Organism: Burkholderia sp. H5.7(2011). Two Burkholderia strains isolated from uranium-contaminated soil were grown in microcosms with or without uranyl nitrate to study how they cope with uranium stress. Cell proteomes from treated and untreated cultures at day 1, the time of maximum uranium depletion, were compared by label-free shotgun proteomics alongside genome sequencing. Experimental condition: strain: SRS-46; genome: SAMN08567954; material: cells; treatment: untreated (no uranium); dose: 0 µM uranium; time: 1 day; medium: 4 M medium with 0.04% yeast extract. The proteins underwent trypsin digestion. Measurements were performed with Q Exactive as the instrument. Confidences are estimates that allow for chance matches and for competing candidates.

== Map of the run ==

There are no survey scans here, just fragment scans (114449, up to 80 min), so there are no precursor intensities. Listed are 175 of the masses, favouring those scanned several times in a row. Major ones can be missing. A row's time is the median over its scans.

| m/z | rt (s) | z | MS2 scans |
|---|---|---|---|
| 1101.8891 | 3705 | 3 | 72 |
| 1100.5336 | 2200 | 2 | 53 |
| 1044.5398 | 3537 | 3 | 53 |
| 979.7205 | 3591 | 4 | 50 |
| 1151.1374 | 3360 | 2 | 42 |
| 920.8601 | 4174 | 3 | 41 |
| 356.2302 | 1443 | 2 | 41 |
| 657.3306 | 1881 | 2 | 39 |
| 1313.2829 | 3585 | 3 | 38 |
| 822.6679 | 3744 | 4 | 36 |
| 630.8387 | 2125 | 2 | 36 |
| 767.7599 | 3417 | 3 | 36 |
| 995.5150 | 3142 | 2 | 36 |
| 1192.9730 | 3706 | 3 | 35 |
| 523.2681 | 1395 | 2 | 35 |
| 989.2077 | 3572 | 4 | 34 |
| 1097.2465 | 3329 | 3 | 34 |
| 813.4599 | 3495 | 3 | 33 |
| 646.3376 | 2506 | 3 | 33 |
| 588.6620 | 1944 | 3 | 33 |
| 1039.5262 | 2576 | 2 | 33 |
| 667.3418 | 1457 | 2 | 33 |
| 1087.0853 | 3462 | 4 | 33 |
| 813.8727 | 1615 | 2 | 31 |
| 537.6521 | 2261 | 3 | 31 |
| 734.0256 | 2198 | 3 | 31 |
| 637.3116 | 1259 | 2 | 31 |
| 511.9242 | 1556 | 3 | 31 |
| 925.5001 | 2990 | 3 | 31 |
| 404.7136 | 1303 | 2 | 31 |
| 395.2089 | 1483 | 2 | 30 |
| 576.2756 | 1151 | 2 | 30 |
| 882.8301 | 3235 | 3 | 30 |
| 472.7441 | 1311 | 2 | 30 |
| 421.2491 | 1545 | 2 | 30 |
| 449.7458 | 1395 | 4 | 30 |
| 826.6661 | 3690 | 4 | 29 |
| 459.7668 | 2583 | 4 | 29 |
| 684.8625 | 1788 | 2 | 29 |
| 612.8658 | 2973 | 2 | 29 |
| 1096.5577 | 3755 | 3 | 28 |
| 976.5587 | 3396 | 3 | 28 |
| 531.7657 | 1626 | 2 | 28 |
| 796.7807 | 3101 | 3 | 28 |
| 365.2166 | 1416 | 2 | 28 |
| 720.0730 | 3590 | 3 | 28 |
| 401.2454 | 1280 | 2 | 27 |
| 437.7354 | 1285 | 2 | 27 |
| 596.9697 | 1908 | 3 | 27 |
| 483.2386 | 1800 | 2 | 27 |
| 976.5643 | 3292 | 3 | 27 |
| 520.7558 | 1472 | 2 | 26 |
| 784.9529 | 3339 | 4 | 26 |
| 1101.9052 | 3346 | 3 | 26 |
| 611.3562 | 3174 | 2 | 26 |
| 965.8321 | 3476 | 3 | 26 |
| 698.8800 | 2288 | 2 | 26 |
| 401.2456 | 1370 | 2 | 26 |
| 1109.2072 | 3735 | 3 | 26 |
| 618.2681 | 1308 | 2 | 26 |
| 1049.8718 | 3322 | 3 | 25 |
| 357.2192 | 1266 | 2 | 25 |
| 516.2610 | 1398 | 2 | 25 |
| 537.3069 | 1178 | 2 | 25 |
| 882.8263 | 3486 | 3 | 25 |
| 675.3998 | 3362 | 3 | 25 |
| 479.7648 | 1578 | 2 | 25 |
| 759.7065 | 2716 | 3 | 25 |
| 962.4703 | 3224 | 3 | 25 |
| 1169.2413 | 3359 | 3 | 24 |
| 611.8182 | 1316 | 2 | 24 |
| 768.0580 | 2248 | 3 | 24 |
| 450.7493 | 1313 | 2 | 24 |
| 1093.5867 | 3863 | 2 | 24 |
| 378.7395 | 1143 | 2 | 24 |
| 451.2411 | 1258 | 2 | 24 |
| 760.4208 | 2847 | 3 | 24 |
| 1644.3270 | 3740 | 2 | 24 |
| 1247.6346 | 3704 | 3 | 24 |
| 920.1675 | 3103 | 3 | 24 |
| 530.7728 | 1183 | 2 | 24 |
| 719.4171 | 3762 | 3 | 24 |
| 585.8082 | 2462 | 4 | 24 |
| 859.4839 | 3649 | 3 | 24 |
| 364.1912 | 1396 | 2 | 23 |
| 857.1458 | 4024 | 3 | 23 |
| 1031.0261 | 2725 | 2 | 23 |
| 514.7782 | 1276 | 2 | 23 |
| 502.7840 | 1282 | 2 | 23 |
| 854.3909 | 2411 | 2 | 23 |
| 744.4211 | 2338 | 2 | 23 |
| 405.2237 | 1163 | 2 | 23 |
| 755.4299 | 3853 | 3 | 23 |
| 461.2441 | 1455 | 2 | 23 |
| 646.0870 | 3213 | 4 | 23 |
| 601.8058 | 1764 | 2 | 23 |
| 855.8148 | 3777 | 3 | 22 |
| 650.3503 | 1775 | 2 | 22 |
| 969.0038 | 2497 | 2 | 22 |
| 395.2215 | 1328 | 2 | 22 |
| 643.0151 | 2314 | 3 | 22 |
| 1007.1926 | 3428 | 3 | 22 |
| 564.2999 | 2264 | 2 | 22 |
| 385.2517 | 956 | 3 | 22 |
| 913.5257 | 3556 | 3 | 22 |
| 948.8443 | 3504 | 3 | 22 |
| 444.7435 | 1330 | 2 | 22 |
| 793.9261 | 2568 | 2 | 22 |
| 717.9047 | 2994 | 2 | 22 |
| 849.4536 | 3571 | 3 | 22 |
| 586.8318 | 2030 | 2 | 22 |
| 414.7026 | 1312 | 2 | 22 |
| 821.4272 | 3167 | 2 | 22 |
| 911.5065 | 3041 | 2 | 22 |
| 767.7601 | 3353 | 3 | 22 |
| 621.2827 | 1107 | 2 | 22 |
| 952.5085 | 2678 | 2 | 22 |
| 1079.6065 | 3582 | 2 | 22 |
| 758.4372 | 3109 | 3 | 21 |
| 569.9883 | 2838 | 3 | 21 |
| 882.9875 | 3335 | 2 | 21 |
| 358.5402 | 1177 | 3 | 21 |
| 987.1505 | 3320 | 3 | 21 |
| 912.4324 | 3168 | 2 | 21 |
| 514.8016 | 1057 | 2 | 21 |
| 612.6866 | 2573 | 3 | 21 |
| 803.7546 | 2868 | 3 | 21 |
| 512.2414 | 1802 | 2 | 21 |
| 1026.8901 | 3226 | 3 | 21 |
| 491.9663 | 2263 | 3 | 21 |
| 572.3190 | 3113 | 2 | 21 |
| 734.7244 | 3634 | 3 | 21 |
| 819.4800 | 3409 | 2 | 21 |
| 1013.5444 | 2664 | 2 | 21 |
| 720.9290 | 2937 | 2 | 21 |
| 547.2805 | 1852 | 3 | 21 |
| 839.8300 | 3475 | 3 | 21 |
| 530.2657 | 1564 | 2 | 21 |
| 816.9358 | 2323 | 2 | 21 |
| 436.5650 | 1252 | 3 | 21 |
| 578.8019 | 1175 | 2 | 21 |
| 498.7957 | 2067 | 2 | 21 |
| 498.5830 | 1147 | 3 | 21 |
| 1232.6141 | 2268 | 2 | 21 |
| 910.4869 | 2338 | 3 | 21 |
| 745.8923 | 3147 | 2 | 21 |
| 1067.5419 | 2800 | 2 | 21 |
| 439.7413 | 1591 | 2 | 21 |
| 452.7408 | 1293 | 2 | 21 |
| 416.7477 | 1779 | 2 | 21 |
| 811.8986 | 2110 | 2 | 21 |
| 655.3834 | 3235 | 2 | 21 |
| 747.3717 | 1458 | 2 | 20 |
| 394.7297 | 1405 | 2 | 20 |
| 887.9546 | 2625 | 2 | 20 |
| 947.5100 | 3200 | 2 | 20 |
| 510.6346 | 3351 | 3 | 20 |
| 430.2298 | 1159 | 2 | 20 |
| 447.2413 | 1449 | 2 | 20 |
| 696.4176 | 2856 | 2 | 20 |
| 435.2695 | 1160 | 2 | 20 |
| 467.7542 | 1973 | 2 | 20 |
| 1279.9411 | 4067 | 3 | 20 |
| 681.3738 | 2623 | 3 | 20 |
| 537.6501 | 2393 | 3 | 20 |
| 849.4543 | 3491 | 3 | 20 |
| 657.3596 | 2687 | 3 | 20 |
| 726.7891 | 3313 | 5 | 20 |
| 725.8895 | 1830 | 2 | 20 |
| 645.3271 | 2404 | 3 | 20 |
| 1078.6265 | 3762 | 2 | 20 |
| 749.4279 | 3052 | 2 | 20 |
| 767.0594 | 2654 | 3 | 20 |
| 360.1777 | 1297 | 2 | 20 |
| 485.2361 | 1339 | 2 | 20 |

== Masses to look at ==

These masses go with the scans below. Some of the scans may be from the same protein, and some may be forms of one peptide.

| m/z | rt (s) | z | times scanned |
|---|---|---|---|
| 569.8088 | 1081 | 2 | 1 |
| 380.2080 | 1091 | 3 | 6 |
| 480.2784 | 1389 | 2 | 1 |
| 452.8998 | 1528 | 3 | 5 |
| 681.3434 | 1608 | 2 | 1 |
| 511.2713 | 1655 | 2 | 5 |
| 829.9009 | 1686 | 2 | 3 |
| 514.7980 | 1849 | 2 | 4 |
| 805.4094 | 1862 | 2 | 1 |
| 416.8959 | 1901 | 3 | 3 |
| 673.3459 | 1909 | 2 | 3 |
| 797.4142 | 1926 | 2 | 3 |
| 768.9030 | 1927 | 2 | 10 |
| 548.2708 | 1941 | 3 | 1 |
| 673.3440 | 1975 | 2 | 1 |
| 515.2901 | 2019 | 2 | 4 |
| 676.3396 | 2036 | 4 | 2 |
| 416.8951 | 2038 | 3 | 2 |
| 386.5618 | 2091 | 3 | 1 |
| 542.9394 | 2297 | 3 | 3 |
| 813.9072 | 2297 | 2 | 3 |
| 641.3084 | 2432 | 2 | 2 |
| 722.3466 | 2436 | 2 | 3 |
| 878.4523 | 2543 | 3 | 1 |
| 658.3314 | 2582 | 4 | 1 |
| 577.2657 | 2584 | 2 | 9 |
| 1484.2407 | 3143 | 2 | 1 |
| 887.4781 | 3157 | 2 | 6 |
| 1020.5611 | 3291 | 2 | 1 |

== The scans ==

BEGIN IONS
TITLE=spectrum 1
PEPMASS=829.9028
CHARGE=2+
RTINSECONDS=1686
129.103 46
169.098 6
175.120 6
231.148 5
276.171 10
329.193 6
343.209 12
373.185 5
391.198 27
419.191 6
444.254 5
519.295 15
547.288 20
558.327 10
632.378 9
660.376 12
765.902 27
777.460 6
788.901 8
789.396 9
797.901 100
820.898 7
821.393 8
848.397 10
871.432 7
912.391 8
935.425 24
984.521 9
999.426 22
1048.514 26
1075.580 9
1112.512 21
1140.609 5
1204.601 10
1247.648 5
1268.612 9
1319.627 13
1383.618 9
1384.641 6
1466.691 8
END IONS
Proposed sequence: KFDGVLSSM(ox)SM(ox)TPAR
Posterior probability: 99%
Next best: nothing close
Ions assigned:
  175.12 y1
  276.17 b2
  343.21 y3
  373.19 b3-H2O
  391.20 b3
  419.19 internal-FDGV
  444.25 y4
  519.30 a5
  547.29 b5
  632.38 a6
  660.38 b6
  797.90 precursor-CH4SO(2+)
  820.90 precursor-H2O(2+)
  821.39 precursor-NH3(2+)
  848.40 y8-CH4SO
  912.39 y8
  935.43 y9-CH4SO
  999.43 y9
  1048.51 y10-CH4SO
  1112.51 y10
  1204.60 y12-CH4SO
  1268.61 y12
  1319.63 y13-CH4SO
  1383.62 y13
  1466.69 b14-H2O

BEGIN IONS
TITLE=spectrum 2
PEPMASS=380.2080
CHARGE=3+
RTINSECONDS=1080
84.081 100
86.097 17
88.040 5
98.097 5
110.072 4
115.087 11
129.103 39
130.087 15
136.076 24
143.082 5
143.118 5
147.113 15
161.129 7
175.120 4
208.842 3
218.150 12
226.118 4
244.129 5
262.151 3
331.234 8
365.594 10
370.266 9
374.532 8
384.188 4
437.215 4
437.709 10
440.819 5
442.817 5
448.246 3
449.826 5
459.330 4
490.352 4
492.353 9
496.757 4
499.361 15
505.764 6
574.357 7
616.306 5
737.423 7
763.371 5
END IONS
Proposed sequence: KDGTYDKIAK
Posterior probability: 99%
Next best: nothing close
Ions assigned:
  84.08 immonium K-NH3
  86.10 immonium L/I
  88.04 immonium D
  129.10 y1-H2O
  130.09 y1-NH3
  136.08 immonium Y
  147.11 y1
  218.15 y2
  226.12 b2-H2O
  244.13 b2
  331.23 y3
  374.53 precursor-NH3(3+)
  384.19 b4-H2O
  448.25 y8(2+)
  459.33 y4
  496.76 b9(2+)
  505.76 y9(2+)
  574.36 y5
  737.42 y6

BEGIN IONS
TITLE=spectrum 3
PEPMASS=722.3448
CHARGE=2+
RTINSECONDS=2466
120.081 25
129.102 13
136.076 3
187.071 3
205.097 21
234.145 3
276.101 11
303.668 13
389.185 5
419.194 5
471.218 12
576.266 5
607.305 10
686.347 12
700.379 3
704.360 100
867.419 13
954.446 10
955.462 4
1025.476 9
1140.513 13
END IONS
Proposed sequence: FGVDASYPPFESK
Posterior probability: 99%
Next best: nothing close
Ions assigned:
  120.08 immonium F
  129.10 y1-H2O
  136.08 immonium Y
  187.07 internal-DA
  205.10 b2
  234.15 y2
  419.19 b4
  471.22 internal-PPFE
  607.31 y5
  686.35 y6-H2O
  704.36 y6
  867.42 y7
  954.45 y8
  1025.48 y9
  1140.51 y10

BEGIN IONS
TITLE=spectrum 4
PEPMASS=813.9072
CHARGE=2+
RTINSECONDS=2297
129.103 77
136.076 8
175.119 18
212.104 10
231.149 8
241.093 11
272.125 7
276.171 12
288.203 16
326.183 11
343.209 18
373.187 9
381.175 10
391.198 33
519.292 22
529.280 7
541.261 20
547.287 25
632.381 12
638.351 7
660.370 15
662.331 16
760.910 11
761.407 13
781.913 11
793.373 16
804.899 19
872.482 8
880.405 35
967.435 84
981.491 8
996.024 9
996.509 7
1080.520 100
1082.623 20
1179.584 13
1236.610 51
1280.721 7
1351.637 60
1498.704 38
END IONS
Against scan 1, the neutral mass is about 31.99 Da lighter. The peaks in common include that scan's b2, b3, b5, b6, y1 and y3. Moved by the same mass: scan 1's y8 to 880.41, y9 to 967.44, y10 to 1080.52, y12 to 1236.61, y13 to 1351.64.
Proposed sequence: KFDGVLSSMSMTPAR
Posterior probability: 99%
Next best: nothing close
Ions assigned:
  175.12 y1
  272.13 internal-DGV
  276.17 b2
  326.18 y3-NH3
  343.21 y3
  373.19 b3-H2O
  391.20 b3
  519.29 a5
  529.28 b5-H2O
  547.29 b5
  632.38 a6
  660.37 b6
  662.33 y6
  793.37 y7
  804.90 precursor-H2O(2+)
  880.41 y8
  967.44 y9
  1080.52 y10
  1179.58 y11
  1236.61 y12
  1351.64 y13
  1498.70 y14

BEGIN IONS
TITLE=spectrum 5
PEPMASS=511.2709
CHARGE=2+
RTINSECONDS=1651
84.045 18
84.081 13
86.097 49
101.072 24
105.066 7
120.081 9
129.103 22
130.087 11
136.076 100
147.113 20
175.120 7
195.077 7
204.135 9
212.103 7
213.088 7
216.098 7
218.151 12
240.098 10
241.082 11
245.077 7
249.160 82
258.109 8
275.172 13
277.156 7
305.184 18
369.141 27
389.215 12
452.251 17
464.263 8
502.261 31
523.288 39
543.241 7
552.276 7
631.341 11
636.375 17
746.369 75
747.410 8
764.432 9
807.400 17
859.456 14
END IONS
Proposed sequence: QEQIAFSAK
Posterior probability: 99%
Next best: nothing close
Ions assigned:
  84.05 immonium E-H2O
  84.08 immonium K-NH3
  86.10 immonium L/I
  101.07 a1
  120.08 immonium F
  129.10 y1-H2O
  130.09 y1-NH3
  147.11 y1
  218.15 y2
  240.10 b2-H2O
  241.08 b2-NH3
  258.11 b2
  305.18 y3
  369.14 b3-NH3
  452.25 y4
  502.26 precursor-H2O(2+)
  523.29 y5
  552.28 b5-H2O
  636.38 y6
  747.41 y7-NH3
  764.43 y7
Probably mixed in: YIDELNAGK (2+, m/z 511.76): y2 204.14, y3 275.17, b2 277.16, y4 389.22, y6 631.34, y7 746.37, y8 859.46

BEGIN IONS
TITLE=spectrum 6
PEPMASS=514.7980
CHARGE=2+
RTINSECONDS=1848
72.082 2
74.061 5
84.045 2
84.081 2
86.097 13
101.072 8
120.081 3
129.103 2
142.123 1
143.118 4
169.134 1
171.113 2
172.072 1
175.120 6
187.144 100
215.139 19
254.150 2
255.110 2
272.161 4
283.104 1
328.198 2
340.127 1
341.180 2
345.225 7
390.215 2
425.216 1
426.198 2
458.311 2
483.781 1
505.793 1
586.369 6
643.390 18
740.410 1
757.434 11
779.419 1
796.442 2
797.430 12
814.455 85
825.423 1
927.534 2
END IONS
Proposed sequence: TLGNGAGIGLR
Posterior probability: 99%
Next best: nothing close
Ions assigned:
  74.06 a1
  86.10 immonium L/I
  143.12 internal-LG-CO
  171.11 internal-LG
  172.07 internal-GN
  175.12 y1
  187.14 a2
  215.14 b2
  254.15 b3-H2O
  272.16 b3
  328.20 y3-NH3
  345.23 y3
  425.22 b5-H2O
  426.20 b5-NH3
  458.31 y4
  505.79 precursor-H2O(2+)
  586.37 y6
  643.39 y7
  740.41 y8-NH3
  757.43 y8
  797.43 y9-NH3
  814.46 y9
  927.53 y10

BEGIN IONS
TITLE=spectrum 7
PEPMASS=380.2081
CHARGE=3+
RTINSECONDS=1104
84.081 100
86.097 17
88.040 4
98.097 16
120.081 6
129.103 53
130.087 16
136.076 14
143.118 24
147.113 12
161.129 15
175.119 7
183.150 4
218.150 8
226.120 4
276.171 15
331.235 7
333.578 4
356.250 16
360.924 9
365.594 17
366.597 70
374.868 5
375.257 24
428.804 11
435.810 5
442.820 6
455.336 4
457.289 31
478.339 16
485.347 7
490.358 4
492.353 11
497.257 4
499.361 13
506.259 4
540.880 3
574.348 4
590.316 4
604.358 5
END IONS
The same precursor as scan 2 and at about the same time. Shared peaks include scan 2's y1, y2, y3 and y5.
Proposed sequence: KDGTYDKIAK
Posterior probability: 90%
Next best: nothing close
Ions assigned:
  84.08 immonium K-NH3
  86.10 immonium L/I
  88.04 immonium D
  129.10 y1-H2O
  130.09 y1-NH3
  136.08 immonium Y
  147.11 y1
  218.15 y2
  226.12 b2-H2O
  331.24 y3
  497.26 y9-NH3(2+)
  574.35 y5

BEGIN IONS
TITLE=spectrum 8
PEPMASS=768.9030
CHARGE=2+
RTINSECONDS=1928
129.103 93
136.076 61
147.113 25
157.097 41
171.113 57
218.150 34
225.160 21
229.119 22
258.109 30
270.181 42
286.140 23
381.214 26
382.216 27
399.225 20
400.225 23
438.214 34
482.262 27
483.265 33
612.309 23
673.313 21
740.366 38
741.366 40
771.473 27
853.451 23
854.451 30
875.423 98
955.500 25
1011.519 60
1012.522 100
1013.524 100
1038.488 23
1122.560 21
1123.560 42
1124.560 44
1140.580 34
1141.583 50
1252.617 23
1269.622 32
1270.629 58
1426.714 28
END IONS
Proposed sequence: IGVEQGTIQETYAK
Posterior probability: 99%
Next best: nothing close
Ions assigned:
  129.10 y1-H2O
  136.08 immonium Y
  147.11 y1
  171.11 b2
  218.15 y2
  270.18 b3
  381.21 y3
  399.23 b4
  482.26 y4

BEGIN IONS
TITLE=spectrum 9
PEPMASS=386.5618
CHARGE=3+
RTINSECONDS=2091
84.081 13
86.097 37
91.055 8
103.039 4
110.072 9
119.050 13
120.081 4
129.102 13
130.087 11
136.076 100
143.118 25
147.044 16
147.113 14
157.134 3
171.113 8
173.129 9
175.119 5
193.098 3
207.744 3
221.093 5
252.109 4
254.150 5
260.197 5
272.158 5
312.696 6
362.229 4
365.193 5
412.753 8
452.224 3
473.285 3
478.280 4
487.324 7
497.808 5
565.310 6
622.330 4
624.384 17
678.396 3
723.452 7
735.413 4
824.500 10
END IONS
Proposed sequence: YGLTVHNILK
Posterior probability: 99%
Next best: nothing close
Ions assigned:
  84.08 immonium K-NH3
  86.10 immonium L/I
  110.07 immonium H
  129.10 y1-H2O
  130.09 y1-NH3
  136.08 immonium Y
  143.12 internal-GL-CO
  147.11 y1
  171.11 internal-GL
  193.10 a2
  221.09 b2
  252.11 internal-HN
  260.20 y2
  312.70 y5(2+)
  362.23 y6(2+)
  365.19 internal-HNI
  412.75 y7(2+)
  452.22 internal-TVHN
  478.28 internal-HNIL
  487.32 y4
  497.81 y9(2+)
  624.38 y5
  723.45 y6
  824.50 y7

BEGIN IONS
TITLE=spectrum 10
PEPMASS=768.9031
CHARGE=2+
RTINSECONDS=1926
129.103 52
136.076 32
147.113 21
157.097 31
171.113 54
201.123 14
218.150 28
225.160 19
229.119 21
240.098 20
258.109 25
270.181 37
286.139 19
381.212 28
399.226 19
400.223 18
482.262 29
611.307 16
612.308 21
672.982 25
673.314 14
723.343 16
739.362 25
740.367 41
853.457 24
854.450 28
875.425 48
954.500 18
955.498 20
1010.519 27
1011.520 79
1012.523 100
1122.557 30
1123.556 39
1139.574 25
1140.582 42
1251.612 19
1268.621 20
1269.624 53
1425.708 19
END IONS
Same precursor as scan 8 and at about the same time. Recurring here: that scan's b2, b3, b4, y1, y2, y3 and y4.
Proposed sequence: IGVEQGTIQETYAK
Posterior probability: 99%
Next best: nothing close
Ions assigned:
  129.10 y1-H2O
  136.08 immonium Y
  147.11 y1
  171.11 b2
  201.12 y2-NH3
  218.15 y2
  270.18 b3
  286.14 internal-GVE
  381.21 y3
  399.23 b4
  400.22 internal-QGTI
  482.26 y4
  611.31 y5
  739.36 y6
  1010.52 y9
  1139.57 b11-NH3

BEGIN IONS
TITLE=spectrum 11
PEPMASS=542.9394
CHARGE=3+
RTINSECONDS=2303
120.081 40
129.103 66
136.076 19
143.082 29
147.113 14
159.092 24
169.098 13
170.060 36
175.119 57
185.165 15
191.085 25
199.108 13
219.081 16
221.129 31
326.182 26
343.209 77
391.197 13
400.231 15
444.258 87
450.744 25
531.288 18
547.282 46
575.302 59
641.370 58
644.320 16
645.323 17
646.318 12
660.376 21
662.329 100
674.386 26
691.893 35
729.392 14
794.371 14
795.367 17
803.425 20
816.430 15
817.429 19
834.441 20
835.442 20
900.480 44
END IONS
The same neutral mass as scan 4, in a different charge state and at about the same time. Shared peaks include that scan's b3, b5, b6, y1, y3 and y6.
Proposed sequence: KFDGVLSSMSMTPAR
Posterior probability: 99%
Next best: nothing close
Ions assigned:
  120.08 immonium F
  169.10 internal-PA
  175.12 y1
  191.09 internal-SM-CO
  199.11 internal-TP
  219.08 internal-SM
  326.18 y3-NH3
  343.21 y3
  391.20 b3
  444.26 y4
  547.28 b5
  575.30 y5
  644.32 y6-H2O
  660.38 b6
  662.33 y6
  729.39 b7-H2O
  816.43 b8-H2O
  834.44 b8
  835.44 b8 isotope

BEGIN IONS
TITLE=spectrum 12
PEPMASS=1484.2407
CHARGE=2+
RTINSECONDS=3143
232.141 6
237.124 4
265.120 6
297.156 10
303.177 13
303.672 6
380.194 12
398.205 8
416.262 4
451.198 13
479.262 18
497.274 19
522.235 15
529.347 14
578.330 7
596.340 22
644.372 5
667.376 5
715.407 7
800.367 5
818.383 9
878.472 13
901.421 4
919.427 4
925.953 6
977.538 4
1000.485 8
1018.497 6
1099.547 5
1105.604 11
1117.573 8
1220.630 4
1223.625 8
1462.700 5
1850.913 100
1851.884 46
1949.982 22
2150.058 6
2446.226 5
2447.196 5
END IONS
Proposed sequence: TYWAPAGATVVPYQNQDQVYADLIAGR
Posterior probability: 99%
Next best: nothing close
Ions assigned:
  232.14 y2
  237.12 a2
  265.12 b2
  297.16 internal-APAG
  303.18 y3
  398.21 internal-PAGAT
  416.26 y4
  451.20 b3
  497.27 internal-PAGATV
  522.24 b4
  529.35 y5
  644.37 y6
  715.41 y7
  800.37 b8-H2O
  818.38 b8
  878.47 y8
  901.42 b9-H2O
  919.43 b9
  925.95 y16(2+)
  977.54 y9
  1000.49 b10-H2O
  1018.50 b10
  1099.55 b11-H2O
  1105.60 y10
  1117.57 b11
  1220.63 y11
  1223.63 y23(2+)
  1850.91 y16
  1949.98 y17
  2150.06 y19
  2446.23 y23

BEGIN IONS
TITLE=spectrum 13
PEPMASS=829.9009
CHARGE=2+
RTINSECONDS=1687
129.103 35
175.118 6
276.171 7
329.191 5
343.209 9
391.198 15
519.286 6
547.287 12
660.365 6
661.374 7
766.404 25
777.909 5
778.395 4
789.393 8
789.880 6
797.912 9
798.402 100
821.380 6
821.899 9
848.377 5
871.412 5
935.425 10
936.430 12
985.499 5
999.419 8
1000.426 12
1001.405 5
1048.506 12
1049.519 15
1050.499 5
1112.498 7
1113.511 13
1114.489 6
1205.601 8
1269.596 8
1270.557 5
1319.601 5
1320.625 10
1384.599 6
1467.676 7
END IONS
The same precursor as scan 1 and at about the same time. Shared peaks include that scan's b2, b3, b5, b6, y1, y3, y9 and y10.
Proposed sequence: KFDGVLSSM(ox)SM(ox)TPAR
Posterior probability: 90%
Next best: nothing close
Ions assigned:
  175.12 y1
  276.17 b2
  343.21 y3
  391.20 b3
  547.29 b5
  660.37 b6
  821.38 precursor-NH3(2+)
  935.43 y9-CH4SO
  999.42 y9
  1048.51 y10-CH4SO
  1050.50 b10-H2O
  1112.50 y10
  1467.68 b14-NH3

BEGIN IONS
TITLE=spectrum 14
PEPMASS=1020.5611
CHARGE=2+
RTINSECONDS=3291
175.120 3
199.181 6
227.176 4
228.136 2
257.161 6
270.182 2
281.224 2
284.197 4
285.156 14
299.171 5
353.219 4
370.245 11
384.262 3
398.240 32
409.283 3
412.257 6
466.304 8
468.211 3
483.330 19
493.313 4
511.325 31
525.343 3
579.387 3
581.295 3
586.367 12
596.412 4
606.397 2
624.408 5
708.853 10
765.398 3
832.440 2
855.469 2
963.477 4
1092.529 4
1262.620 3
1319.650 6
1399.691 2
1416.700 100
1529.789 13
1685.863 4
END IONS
Proposed sequence: IIGAGVIPGGLEMMDNLAIR
Posterior probability: 99%
Next best: nothing close
Ions assigned:
  175.12 y1
  199.18 a2
  227.18 b2
  228.14 internal-NL
  270.18 internal-GVI
  284.20 b3
  285.16 internal-GAGV
  299.17 internal-NLA
  384.26 a5
  412.26 b5
  483.33 a6
  493.31 b6-H2O
  511.33 b6
  586.37 y5
  596.41 a7
  606.40 b7-H2O
  624.41 b7
  708.85 y13(2+)
  765.40 y14(2+)
  832.44 y7
  963.48 y8
  1092.53 y9
  1262.62 y11
  1319.65 y12
  1399.69 y13-NH3
  1416.70 y13
  1529.79 y14
  1685.86 y16

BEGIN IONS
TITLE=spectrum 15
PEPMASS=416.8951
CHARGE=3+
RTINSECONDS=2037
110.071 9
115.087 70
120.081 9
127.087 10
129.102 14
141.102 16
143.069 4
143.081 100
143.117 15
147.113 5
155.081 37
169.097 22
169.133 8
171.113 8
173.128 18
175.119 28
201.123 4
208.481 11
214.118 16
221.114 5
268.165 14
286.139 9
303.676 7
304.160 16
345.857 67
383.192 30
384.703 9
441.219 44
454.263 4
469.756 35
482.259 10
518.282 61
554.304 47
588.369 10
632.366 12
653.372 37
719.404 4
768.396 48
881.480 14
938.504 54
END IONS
Proposed sequence: AAAPGLDVLHER
Posterior probability: 99%
Next best: nothing close
Ions assigned:
  110.07 immonium H
  115.09 a2
  127.09 internal-PG-CO
  141.10 internal-AP-CO
  143.08 b2
  143.12 internal-GL-CO
  155.08 internal-PG
  169.10 internal-AP
  171.11 internal-GL
  175.12 y1
  214.12 b3
  221.11 y3(2+)
  268.17 internal-PGL
  286.14 internal-GLD
  304.16 y2
  345.86 y9(3+)
  383.19 internal-PGLD
  384.70 y6(2+)
  441.22 y3
  469.76 y8(2+)
  482.26 internal-PGLDV
  518.28 y9(2+)
  554.30 y4
  653.37 y5
  768.40 y6
  881.48 y7
  938.50 y8

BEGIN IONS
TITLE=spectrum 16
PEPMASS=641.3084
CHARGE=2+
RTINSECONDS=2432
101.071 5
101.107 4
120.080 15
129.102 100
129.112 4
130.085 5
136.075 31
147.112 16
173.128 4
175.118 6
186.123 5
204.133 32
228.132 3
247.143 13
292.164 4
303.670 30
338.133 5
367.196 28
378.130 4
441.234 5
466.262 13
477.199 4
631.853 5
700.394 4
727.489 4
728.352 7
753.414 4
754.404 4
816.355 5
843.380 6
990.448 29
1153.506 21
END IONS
Proposed sequence: KYFDFDVYGK
Posterior probability: 99%
Next best: nothing close
Ions assigned:
  101.11 a1
  120.08 immonium F
  129.10 y1-H2O
  130.09 y1-NH3
  136.08 immonium Y
  147.11 y1
  186.12 y2-H2O
  204.13 y2
  292.16 b2
  367.20 y3
  378.13 internal-DFD
  466.26 y4
  728.35 y6
  816.36 b6
  843.38 y7
  990.45 y8
  1153.51 y9

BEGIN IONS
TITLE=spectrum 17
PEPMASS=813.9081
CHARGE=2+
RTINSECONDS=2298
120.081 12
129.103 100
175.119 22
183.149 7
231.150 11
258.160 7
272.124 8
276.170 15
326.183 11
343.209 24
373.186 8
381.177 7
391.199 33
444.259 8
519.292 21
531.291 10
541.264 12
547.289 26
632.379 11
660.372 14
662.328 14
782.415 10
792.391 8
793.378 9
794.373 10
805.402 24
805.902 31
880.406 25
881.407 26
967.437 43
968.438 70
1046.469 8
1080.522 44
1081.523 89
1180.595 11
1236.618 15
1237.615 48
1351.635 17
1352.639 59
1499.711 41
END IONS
The same precursor as scan 4 and at about the same time. Shared peaks include scan 4's y3, y6, y7, y8, y9, y10, y12 and y13.
Proposed sequence: KFDGVLSSMSMTPAR
Posterior probability: 99%
Next best: nothing close
Ions assigned:
  120.08 immonium F
  175.12 y1
  258.16 b2-H2O
  272.12 internal-DGV
  276.17 b2
  326.18 y3-NH3
  343.21 y3
  373.19 b3-H2O
  391.20 b3
  444.26 y4
  519.29 a5
  547.29 b5
  632.38 a6
  660.37 b6
  662.33 y6
  793.38 y7
  805.40 precursor-NH3(2+)
  805.90 precursor-NH3(2+) isotope
  880.41 y8
  881.41 y8 isotope
  967.44 y9
  1080.52 y10
  1236.62 y12
  1351.64 y13

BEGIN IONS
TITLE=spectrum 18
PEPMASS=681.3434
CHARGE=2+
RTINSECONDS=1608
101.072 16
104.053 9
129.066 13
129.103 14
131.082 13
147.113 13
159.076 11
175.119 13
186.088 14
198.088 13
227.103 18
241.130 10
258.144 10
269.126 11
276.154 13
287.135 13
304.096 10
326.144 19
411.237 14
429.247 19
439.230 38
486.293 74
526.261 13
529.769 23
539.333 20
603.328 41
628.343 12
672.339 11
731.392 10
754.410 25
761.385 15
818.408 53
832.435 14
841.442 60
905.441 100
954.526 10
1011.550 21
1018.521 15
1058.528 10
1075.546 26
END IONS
Proposed sequence: GAGTGLSGGAM(ox)PLEK
Posterior probability: 99%
Next best: nothing close
Ions assigned:
  101.07 a2
  104.05 immonium M
  129.07 b2
  129.10 y1-H2O
  131.08 internal-GT-CO
  147.11 y1
  159.08 internal-GT
  186.09 b3
  258.14 y2-H2O
  269.13 b4-H2O
  276.15 y2
  287.14 b4
  326.14 b5-H2O
  439.23 b6-H2O
  486.29 y4
  526.26 b7-H2O
  529.77 y11-NH3(2+)
  672.34 precursor-H2O(2+)
  754.41 y8-CH4SO
  761.39 y7
  818.41 y8
  841.44 y9-CH4SO
  905.44 y9
  954.53 y10-CH4SO
  1011.55 y11-CH4SO
  1018.52 y10
  1058.53 y11-NH3
  1075.55 y11

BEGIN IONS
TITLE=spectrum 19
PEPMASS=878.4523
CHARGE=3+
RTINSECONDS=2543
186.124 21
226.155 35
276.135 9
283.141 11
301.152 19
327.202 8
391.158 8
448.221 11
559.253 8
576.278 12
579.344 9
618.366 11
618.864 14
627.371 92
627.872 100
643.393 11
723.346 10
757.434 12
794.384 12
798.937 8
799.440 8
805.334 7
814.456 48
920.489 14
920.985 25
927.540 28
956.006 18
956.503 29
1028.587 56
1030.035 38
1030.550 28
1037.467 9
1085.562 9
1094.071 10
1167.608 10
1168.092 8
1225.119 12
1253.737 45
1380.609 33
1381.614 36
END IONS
Proposed sequence: no confident match

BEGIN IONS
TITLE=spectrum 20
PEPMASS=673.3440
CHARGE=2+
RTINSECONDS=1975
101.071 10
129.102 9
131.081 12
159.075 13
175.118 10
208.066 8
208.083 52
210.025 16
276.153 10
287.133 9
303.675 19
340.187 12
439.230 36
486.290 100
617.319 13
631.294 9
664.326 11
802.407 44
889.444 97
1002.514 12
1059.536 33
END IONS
Relative to scan 18, the neutral mass is about 16.00 Da lighter. The peaks in common include scan 18's b4, y2 and y4. Shifted by that mass: that scan's y8 to 802.41, y9 to 889.44, y10 to 1002.51, y11 to 1059.54.
Proposed sequence: GAGTGLSGGAMPLEK
Posterior probability: 90%
Next best: nothing close
Ions assigned:
  101.07 a2
  129.10 y1-H2O
  131.08 internal-GT-CO
  159.08 internal-GT
  276.15 y2
  287.13 b4
  340.19 internal-PLE
  439.23 b6-H2O
  486.29 y4
  617.32 y5
  664.33 precursor-H2O(2+)
  802.41 y8
  889.44 y9
  1002.51 y10
  1059.54 y11

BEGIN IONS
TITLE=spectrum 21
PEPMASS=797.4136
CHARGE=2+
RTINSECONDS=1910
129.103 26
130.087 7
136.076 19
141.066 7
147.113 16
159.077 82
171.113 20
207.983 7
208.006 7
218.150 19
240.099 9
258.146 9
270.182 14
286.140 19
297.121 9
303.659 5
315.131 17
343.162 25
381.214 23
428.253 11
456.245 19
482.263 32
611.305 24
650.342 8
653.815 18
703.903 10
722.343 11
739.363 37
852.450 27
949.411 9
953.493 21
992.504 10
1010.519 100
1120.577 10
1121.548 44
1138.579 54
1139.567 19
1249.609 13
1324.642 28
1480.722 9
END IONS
Against scan 10, the neutral mass is about 57.02 Da heavier. Shared peaks include scan 10's b3, y1, y2, y3, y4, y5, y6 and y9. Moved by the same mass: scan 10's b4 to 456.25.
Proposed sequence: IGVE(cam)QGTIQETYAK
Posterior probability: 90%
Next best: nothing close
Ions assigned:
  129.10 y1-H2O
  130.09 y1-NH3
  136.08 immonium Y
  141.07 internal-GT-H2O
  147.11 y1
  159.08 internal-GT
  171.11 b2
  218.15 y2
  258.15 internal-VE(cam)-CO
  270.18 b3
  286.14 internal-VE(cam)
  297.12 internal-E(cam)Q-H2O
  315.13 internal-E(cam)Q
  343.16 internal-GVE(cam)
  381.21 y3
  428.25 a4
  456.25 b4
  482.26 y4
  611.31 y5
  653.82 y11-H2O(2+)
  722.34 y6-NH3
  739.36 y6
  852.45 y7
  953.49 y8
  992.50 y9-H2O
  1010.52 y9
  1121.55 y10-NH3
  1138.58 y10
  1324.64 y11
  1480.72 y13

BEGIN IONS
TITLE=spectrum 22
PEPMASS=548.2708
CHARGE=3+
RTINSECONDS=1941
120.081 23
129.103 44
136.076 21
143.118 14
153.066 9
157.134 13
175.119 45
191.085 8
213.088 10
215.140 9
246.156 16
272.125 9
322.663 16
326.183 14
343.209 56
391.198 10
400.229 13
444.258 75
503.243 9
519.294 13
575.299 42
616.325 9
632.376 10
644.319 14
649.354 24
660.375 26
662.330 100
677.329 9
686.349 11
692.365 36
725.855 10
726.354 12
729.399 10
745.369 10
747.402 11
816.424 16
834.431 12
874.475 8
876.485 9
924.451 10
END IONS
Relative to scan 13, the neutral mass is about 16.00 Da lighter. Shared peaks include that scan's b3, b6, y1 and y3.
Proposed sequence: KFDGVLSSM(ox)SMTPAR
Posterior probability: 99%
Next best: nothing close
Ions assigned:
  120.08 immonium F
  175.12 y1
  246.16 y2
  272.13 internal-DGV
  322.66 y6-H2O(2+)
  326.18 y3-NH3
  343.21 y3
  391.20 b3
  444.26 y4
  575.30 y5
  632.38 a6
  644.32 y6-H2O
  660.38 b6
  662.33 y6
  729.40 b7-H2O
  745.37 y7-CH4SO
  747.40 b7
  816.42 b8-H2O
  834.43 b8

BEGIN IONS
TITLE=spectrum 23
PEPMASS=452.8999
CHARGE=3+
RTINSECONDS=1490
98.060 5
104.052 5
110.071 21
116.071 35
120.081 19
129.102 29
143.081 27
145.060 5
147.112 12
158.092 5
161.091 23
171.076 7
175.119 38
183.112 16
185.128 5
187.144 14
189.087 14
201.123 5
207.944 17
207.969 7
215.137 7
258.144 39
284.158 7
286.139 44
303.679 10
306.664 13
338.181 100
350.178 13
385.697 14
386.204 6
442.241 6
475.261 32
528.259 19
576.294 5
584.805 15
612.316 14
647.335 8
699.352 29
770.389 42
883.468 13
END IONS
Proposed sequence: no confident match

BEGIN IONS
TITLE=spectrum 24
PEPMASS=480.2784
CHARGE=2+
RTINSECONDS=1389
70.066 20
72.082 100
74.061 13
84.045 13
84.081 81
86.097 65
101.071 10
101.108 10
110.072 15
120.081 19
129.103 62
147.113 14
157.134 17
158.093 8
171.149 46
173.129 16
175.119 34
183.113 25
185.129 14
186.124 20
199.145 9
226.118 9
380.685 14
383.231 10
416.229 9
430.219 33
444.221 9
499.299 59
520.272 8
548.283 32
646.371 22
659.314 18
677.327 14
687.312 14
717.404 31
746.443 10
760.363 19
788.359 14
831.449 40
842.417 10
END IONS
Proposed sequence: KNAFPAVGR
Posterior probability: 99%
Next best: nothing close
Ions assigned:
  70.07 immonium P
  72.08 immonium V
  84.08 immonium K-NH3
  101.11 a1
  120.08 immonium F
  158.09 y1-NH3
  175.12 y1
  226.12 b2-NH3
  416.23 y8(2+)
  444.22 b4-NH3
  499.30 y5
  646.37 y6
  717.40 y7
  831.45 y8

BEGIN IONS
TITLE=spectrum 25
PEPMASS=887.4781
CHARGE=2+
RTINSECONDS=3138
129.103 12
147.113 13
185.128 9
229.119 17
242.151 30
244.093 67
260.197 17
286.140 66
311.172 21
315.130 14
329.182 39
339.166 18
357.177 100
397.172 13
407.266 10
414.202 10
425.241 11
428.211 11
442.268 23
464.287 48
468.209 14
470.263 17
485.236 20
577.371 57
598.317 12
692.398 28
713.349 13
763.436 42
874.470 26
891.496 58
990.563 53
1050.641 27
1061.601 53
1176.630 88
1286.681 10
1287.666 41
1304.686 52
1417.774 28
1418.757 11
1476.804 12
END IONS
Proposed sequence: LDGALQDAVQADIGFLK
Posterior probability: 99%
Next best: nothing close
Ions assigned:
  129.10 y1-H2O
  147.11 y1
  185.13 internal-AL
  229.12 b2
  242.15 internal-LQ
  244.09 internal-QD
  260.20 y2
  286.14 b3
  315.13 internal-QDA
  329.18 a4
  339.17 b4-H2O
  357.18 b4
  407.27 y3
  414.20 internal-QDAV
  442.27 a5
  464.29 y4
  470.26 b5
  577.37 y5
  598.32 b6
  692.40 y6
  713.35 b7
  763.44 y7
  874.47 y8-NH3
  891.50 y8
  990.56 y9
  1061.60 y10
  1176.63 y11
  1286.68 y12-H2O
  1287.67 y12-NH3
  1304.69 y12
  1417.77 y13

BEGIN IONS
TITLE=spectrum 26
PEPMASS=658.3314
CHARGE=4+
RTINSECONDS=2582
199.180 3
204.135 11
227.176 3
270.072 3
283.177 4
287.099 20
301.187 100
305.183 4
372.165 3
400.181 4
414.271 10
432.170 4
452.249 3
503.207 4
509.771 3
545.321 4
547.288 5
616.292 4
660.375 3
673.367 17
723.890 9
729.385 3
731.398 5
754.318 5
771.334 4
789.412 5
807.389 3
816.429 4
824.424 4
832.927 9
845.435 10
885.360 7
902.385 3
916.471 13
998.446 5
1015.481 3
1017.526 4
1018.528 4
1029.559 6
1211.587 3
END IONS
Proposed sequence: KFDGVLSSMSMTPARQEQIAFSAK selected as M+1
Posterior probability: 90%
Next best: nothing close
Ions assigned:
  305.18 y3
  452.25 y4
  547.29 b5
  660.38 b6
  673.37 y12(2+)
  723.89 y13(2+)
  789.41 y14(2+)
  816.43 b8-H2O
  832.93 y15(2+)

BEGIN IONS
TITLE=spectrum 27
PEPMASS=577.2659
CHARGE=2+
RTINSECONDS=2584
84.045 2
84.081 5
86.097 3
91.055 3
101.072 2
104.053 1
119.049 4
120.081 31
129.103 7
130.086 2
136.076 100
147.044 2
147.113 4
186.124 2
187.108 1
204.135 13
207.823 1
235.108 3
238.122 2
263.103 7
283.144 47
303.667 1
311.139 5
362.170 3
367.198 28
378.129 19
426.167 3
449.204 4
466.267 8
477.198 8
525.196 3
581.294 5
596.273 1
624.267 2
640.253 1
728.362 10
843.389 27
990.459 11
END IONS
Relative to scan 16, this peptide measures about 128.09 Da lighter. The peaks in common include that scan's y1, y2, y3, y4, y6, y7 and y8.
Proposed sequence: YFDFDVYGK
Posterior probability: 99%
Next best: nothing close
Ions assigned:
  84.08 immonium K-NH3
  120.08 immonium F
  129.10 y1-H2O
  130.09 y1-NH3
  136.08 immonium Y
  147.11 y1
  186.12 y2-H2O
  187.11 y2-NH3
  204.14 y2
  235.11 internal-FD-CO
  263.10 internal-FD
  283.14 a2
  311.14 b2
  362.17 internal-FDV
  367.20 y3
  378.13 internal-DFD
  426.17 b3
  466.27 y4
  477.20 internal-DFDV
  525.20 internal-FDFD
  581.29 y5
  728.36 y6
  843.39 y7
  990.46 y8

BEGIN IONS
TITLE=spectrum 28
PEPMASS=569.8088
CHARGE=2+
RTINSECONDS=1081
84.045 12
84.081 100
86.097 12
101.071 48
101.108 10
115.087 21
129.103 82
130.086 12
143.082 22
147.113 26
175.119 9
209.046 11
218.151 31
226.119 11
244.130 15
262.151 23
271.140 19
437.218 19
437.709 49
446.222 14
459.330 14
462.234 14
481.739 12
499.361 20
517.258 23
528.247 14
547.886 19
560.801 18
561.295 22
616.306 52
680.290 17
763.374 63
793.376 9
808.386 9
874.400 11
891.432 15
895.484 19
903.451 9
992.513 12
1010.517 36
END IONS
Same neutral mass as scan 2, at another charge and at about the same time. Recurring here: scan 2's b2, y1, y2 and y4.
Proposed sequence: KDGTYDKIAK
Posterior probability: 99%
Next best: nothing close
Ions assigned:
  84.08 immonium K-NH3
  86.10 immonium L/I
  101.11 a1
  129.10 y1-H2O
  130.09 y1-NH3
  147.11 y1
  218.15 y2
  226.12 b2-H2O
  244.13 b2
  459.33 y4
  560.80 precursor-H2O(2+)
  561.30 precursor-NH3(2+)
  680.29 b6
  808.39 b7
  895.48 y8
  903.45 b8-H2O
  992.51 b9
  1010.52 y9

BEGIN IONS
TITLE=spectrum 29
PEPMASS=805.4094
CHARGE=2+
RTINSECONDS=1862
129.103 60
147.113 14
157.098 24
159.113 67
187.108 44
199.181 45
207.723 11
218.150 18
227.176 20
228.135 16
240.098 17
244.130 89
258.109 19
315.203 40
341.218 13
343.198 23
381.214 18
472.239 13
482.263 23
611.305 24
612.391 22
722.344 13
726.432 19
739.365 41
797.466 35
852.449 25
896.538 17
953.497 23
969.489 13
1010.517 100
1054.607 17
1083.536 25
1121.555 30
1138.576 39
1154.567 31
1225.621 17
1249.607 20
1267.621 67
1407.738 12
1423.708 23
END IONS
Proposed sequence: SVGVEQGTIQETYAK
Posterior probability: 99%
Next best: nothing close
Ions assigned:
  129.10 y1-H2O
  147.11 y1
  157.10 internal-VG
  159.11 a2
  187.11 b2
  218.15 y2
  240.10 internal-EQ-H2O
  244.13 b3
  258.11 internal-EQ
  315.20 a4
  343.20 b4
  381.21 y3
  472.24 b5
  482.26 y4
  611.31 y5
  722.34 y6-NH3
  739.37 y6
  852.45 y7
  953.50 y8
  1010.52 y9
  1121.56 y10-NH3
  1138.58 y10
  1249.61 y11-H2O
  1267.62 y11
  1423.71 y13

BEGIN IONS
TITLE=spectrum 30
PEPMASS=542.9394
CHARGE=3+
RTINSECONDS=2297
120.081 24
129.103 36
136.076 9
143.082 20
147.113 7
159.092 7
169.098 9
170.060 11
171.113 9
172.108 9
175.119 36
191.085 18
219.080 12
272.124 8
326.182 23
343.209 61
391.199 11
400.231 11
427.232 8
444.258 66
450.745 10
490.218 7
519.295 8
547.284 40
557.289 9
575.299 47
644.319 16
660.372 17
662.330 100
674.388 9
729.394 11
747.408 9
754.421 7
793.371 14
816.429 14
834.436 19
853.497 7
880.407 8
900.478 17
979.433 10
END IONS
Same precursor as scan 11 and at about the same time. The peaks in common include that scan's b5, b6, b8, y1, y3, y4, y5 and y6.
Proposed sequence: KFDGVLSSMSMTPAR
Posterior probability: 99%
Next best: nothing close
Ions assigned:
  120.08 immonium F
  169.10 internal-PA
  172.11 y3(2+)
  175.12 y1
  191.09 internal-SM-CO
  219.08 internal-SM
  272.12 internal-DGV
  326.18 y3-NH3
  343.21 y3
  391.20 b3
  427.23 y4-NH3
  444.26 y4
  519.30 a5
  547.28 b5
  557.29 y5-H2O
  575.30 y5
  644.32 y6-H2O
  660.37 b6
  662.33 y6
  729.39 b7-H2O
  747.41 b7
  793.37 y7
  816.43 b8-H2O
  834.44 b8
  880.41 y8

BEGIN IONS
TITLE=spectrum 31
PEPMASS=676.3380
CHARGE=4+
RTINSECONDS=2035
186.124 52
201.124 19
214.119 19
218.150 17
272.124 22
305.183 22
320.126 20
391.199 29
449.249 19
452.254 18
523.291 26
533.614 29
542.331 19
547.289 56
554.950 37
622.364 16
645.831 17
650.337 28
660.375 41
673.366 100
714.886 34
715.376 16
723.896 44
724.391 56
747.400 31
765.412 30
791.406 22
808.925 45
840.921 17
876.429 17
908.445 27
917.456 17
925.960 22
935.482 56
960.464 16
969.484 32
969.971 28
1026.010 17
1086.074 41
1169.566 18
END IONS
Proposed sequence: not identified

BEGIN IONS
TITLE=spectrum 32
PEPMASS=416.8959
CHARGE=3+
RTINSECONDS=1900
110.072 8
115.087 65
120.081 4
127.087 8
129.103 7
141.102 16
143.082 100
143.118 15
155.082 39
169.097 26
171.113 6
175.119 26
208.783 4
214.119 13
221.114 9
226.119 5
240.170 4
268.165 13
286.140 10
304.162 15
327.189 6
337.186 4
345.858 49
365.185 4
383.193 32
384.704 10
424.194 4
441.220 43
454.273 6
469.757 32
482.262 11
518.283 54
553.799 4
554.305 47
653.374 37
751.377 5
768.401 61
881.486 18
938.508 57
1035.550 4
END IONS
Same precursor as scan 15, but 2 min earlier. Shared peaks include scan 15's y5, y6, y6(2+), y7, y8, y8(2+), y9(2+) and y9(3+).
Proposed sequence: AAAPGLDVLHER
Posterior probability: 99%
Next best: nothing close
Ions assigned:
  110.07 immonium H
  115.09 a2
  127.09 internal-PG-CO
  141.10 internal-AP-CO
  143.08 b2
  143.12 internal-GL-CO
  155.08 internal-PG
  169.10 internal-AP
  171.11 internal-GL
  175.12 y1
  214.12 b3
  221.11 y3(2+)
  226.12 internal-APG
  268.17 internal-PGL
  286.14 internal-GLD
  304.16 y2
  327.19 y5(2+)
  345.86 y9(3+)
  383.19 internal-PGLD
  384.70 y6(2+)
  424.19 y3-NH3
  441.22 y3
  469.76 y8(2+)
  482.26 internal-PGLDV
  518.28 y9(2+)
  553.80 y10(2+)
  554.31 y4
  653.37 y5
  751.38 y6-NH3
  768.40 y6
  881.49 y7
  938.51 y8
  1035.55 y9

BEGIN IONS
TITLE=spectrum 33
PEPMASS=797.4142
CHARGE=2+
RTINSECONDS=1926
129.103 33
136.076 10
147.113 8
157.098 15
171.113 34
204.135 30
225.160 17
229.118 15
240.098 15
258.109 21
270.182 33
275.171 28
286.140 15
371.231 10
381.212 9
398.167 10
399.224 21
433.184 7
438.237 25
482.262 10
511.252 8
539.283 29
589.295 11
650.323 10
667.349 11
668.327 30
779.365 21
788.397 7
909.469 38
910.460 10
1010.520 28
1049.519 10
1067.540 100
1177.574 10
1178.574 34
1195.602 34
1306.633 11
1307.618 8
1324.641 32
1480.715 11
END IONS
Proposed sequence: no confident match

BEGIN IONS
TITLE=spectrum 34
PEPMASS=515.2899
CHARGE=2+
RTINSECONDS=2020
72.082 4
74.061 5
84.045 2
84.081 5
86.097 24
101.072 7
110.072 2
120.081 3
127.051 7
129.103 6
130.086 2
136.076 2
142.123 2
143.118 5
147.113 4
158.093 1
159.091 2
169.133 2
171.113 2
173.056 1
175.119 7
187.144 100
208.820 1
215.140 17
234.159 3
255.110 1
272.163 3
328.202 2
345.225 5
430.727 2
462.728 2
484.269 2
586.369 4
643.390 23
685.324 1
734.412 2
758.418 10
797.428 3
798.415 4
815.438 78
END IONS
Relative to scan 6, the neutral mass is about 0.98 Da heavier. The peaks in common include scan 6's b2, b3, y1, y3, y6 and y7. Moved by the same mass: that scan's y8 to 758.42, y9 to 815.44.
Proposed sequence: TLGN(deam)GAGIGLR
Posterior probability: 99%
Next best: nothing close
Ions assigned:
  74.06 a1
  86.10 immonium L/I
  143.12 internal-LG-CO
  158.09 y1-NH3
  171.11 internal-LG
  173.06 internal-GN(deam)
  175.12 y1
  187.14 a2
  215.14 b2
  272.16 b3
  328.20 y3-NH3
  345.23 y3
  586.37 y6
  643.39 y7
  758.42 y8
  798.42 y9-NH3
  815.44 y9

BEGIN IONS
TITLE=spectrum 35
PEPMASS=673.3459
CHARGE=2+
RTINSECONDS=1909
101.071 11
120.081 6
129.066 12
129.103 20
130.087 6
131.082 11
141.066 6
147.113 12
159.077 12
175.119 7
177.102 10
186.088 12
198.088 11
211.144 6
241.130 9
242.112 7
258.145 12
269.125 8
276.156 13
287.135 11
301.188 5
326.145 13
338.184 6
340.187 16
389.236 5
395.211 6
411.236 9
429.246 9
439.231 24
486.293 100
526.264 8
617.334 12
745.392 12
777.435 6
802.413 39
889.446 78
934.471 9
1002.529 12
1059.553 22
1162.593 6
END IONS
Same precursor as scan 20. Shared peaks include scan 20's b4, y2, y4, y8, y9, y10 and y11.
Proposed sequence: GAGTGLSGGAMPLEK
Posterior probability: 99%
Next best: nothing close
Ions assigned:
  101.07 a2
  129.07 b2
  129.10 y1-H2O
  130.09 y1-NH3
  131.08 internal-GT-CO
  141.07 internal-GT-H2O
  147.11 y1
  159.08 internal-GT
  186.09 b3
  211.14 internal-PL
  258.15 y2-H2O
  269.13 b4-H2O
  276.16 y2
  287.14 b4
  326.15 b5-H2O
  340.19 internal-PLE
  389.24 y3
  439.23 b6-H2O
  486.29 y4
  526.26 b7-H2O
  617.33 y5
  745.39 y7
  802.41 y8
  889.45 y9
  1002.53 y10
  1059.55 y11

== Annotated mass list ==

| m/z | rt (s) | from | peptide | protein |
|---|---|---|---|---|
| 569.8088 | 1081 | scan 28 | KDGTYDKIAK | ABC transporter substrate-binding protein (A0A117WJM3) |
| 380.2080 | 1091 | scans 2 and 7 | KDGTYDKIAK | ABC transporter substrate-binding protein (A0A117WJM3) |
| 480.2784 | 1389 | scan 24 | KNAFPAVGR | Glycolate oxidase subunit GlcD (A0AAE8NMN4) |
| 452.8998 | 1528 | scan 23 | unassigned | - |
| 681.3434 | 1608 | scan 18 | GAGTGLSGGAM(ox)PLEK | Glycolate oxidase subunit GlcD (A0AAE8NMN4) |
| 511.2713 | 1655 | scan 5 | QEQIAFSAK | a variant or close relative of ABC transporter substrate-binding protein (A0A117WJM3) |
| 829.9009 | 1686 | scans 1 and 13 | KFDGVLSSM(ox)SM(ox)TPAR | ABC transporter substrate-binding protein (A0A117WJM3) |
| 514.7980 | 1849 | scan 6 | TLGNGAGIGLR | ABC transporter substrate-binding protein (A0A117WJM3) |
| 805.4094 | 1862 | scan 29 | SVGVEQGTIQETYAK | a variant or close relative of ABC transporter substrate-binding protein (A0A117WJM3) |
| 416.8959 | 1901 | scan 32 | AAAPGLDVLHER | Glycolate oxidase subunit GlcD (A0AAE8NMN4) |
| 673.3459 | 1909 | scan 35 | GAGTGLSGGAMPLEK | Glycolate oxidase subunit GlcD (A0AAE8NMN4) |
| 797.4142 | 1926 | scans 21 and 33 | IGVE(cam)QGTIQETYAK | ABC transporter substrate-binding protein (A0A117WJM3) |
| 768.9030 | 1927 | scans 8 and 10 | IGVEQGTIQETYAK | ABC transporter substrate-binding protein (A0A117WJM3) |
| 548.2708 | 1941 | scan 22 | KFDGVLSSM(ox)SMTPAR | ABC transporter substrate-binding protein (A0A117WJM3) |
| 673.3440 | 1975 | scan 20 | GAGTGLSGGAMPLEK | Glycolate oxidase subunit GlcD (A0AAE8NMN4) |
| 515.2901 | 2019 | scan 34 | TLGN(deam)GAGIGLR | ABC transporter substrate-binding protein (A0A117WJM3) |
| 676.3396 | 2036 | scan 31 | unassigned | - |
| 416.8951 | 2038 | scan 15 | AAAPGLDVLHER | Glycolate oxidase subunit GlcD (A0AAE8NMN4) |
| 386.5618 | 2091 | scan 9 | YGLTVHNILK | Glycolate oxidase subunit GlcD (A0AAE8NMN4) |
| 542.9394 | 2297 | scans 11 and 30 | KFDGVLSSMSMTPAR | ABC transporter substrate-binding protein (A0A117WJM3) |
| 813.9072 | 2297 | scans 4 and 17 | KFDGVLSSMSMTPAR | ABC transporter substrate-binding protein (A0A117WJM3) |
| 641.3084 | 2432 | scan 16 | KYFDFDVYGK | ABC transporter substrate-binding protein (A0A117WJM3) |
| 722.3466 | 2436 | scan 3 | FGVDASYPPFESK | ABC transporter substrate-binding protein (A0A117WJM3) |
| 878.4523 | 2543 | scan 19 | unassigned | - |
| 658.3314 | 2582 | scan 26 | KFDGVLSSMSMTPARQEQIAFSAK selected as M+1 | a variant or close relative of ABC transporter substrate-binding protein (A0A117WJM3) |
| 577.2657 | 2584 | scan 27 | YFDFDVYGK | ABC transporter substrate-binding protein (A0A117WJM3) |
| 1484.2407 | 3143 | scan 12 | TYWAPAGATVVPYQNQDQVYADLIAGR | ABC transporter substrate-binding protein (A0A117WJM3) |
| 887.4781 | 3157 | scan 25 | LDGALQDAVQADIGFLK | ABC transporter substrate-binding protein (A0A117WJM3) |
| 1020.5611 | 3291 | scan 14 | IIGAGVIPGGLEMMDNLAIR | Glycolate oxidase subunit GlcD (A0AAE8NMN4) |

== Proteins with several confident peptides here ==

- Scans 1, 2, 3, 4, 5, 6, 7, 8, 10, 11, 12, 13, 16, 17, 21, 22, 25, 26, 27, 28, 29, 30 and 34: 12 peptides of ABC transporter substrate-binding protein (WI38_20025, A0A117WJM3, Burkholderia ubonensis) or of its close relatives.
- Scans 9, 14, 15, 18, 20, 24, 32 and 35: 5 peptides of Glycolate oxidase subunit GlcD (NCTC10661_07401, A0AAE8NMN4, Burkholderia cepacia). These scans cover residues 27-38, 86-100, 172-181, 254-273 and 338-346 of its 499 residues.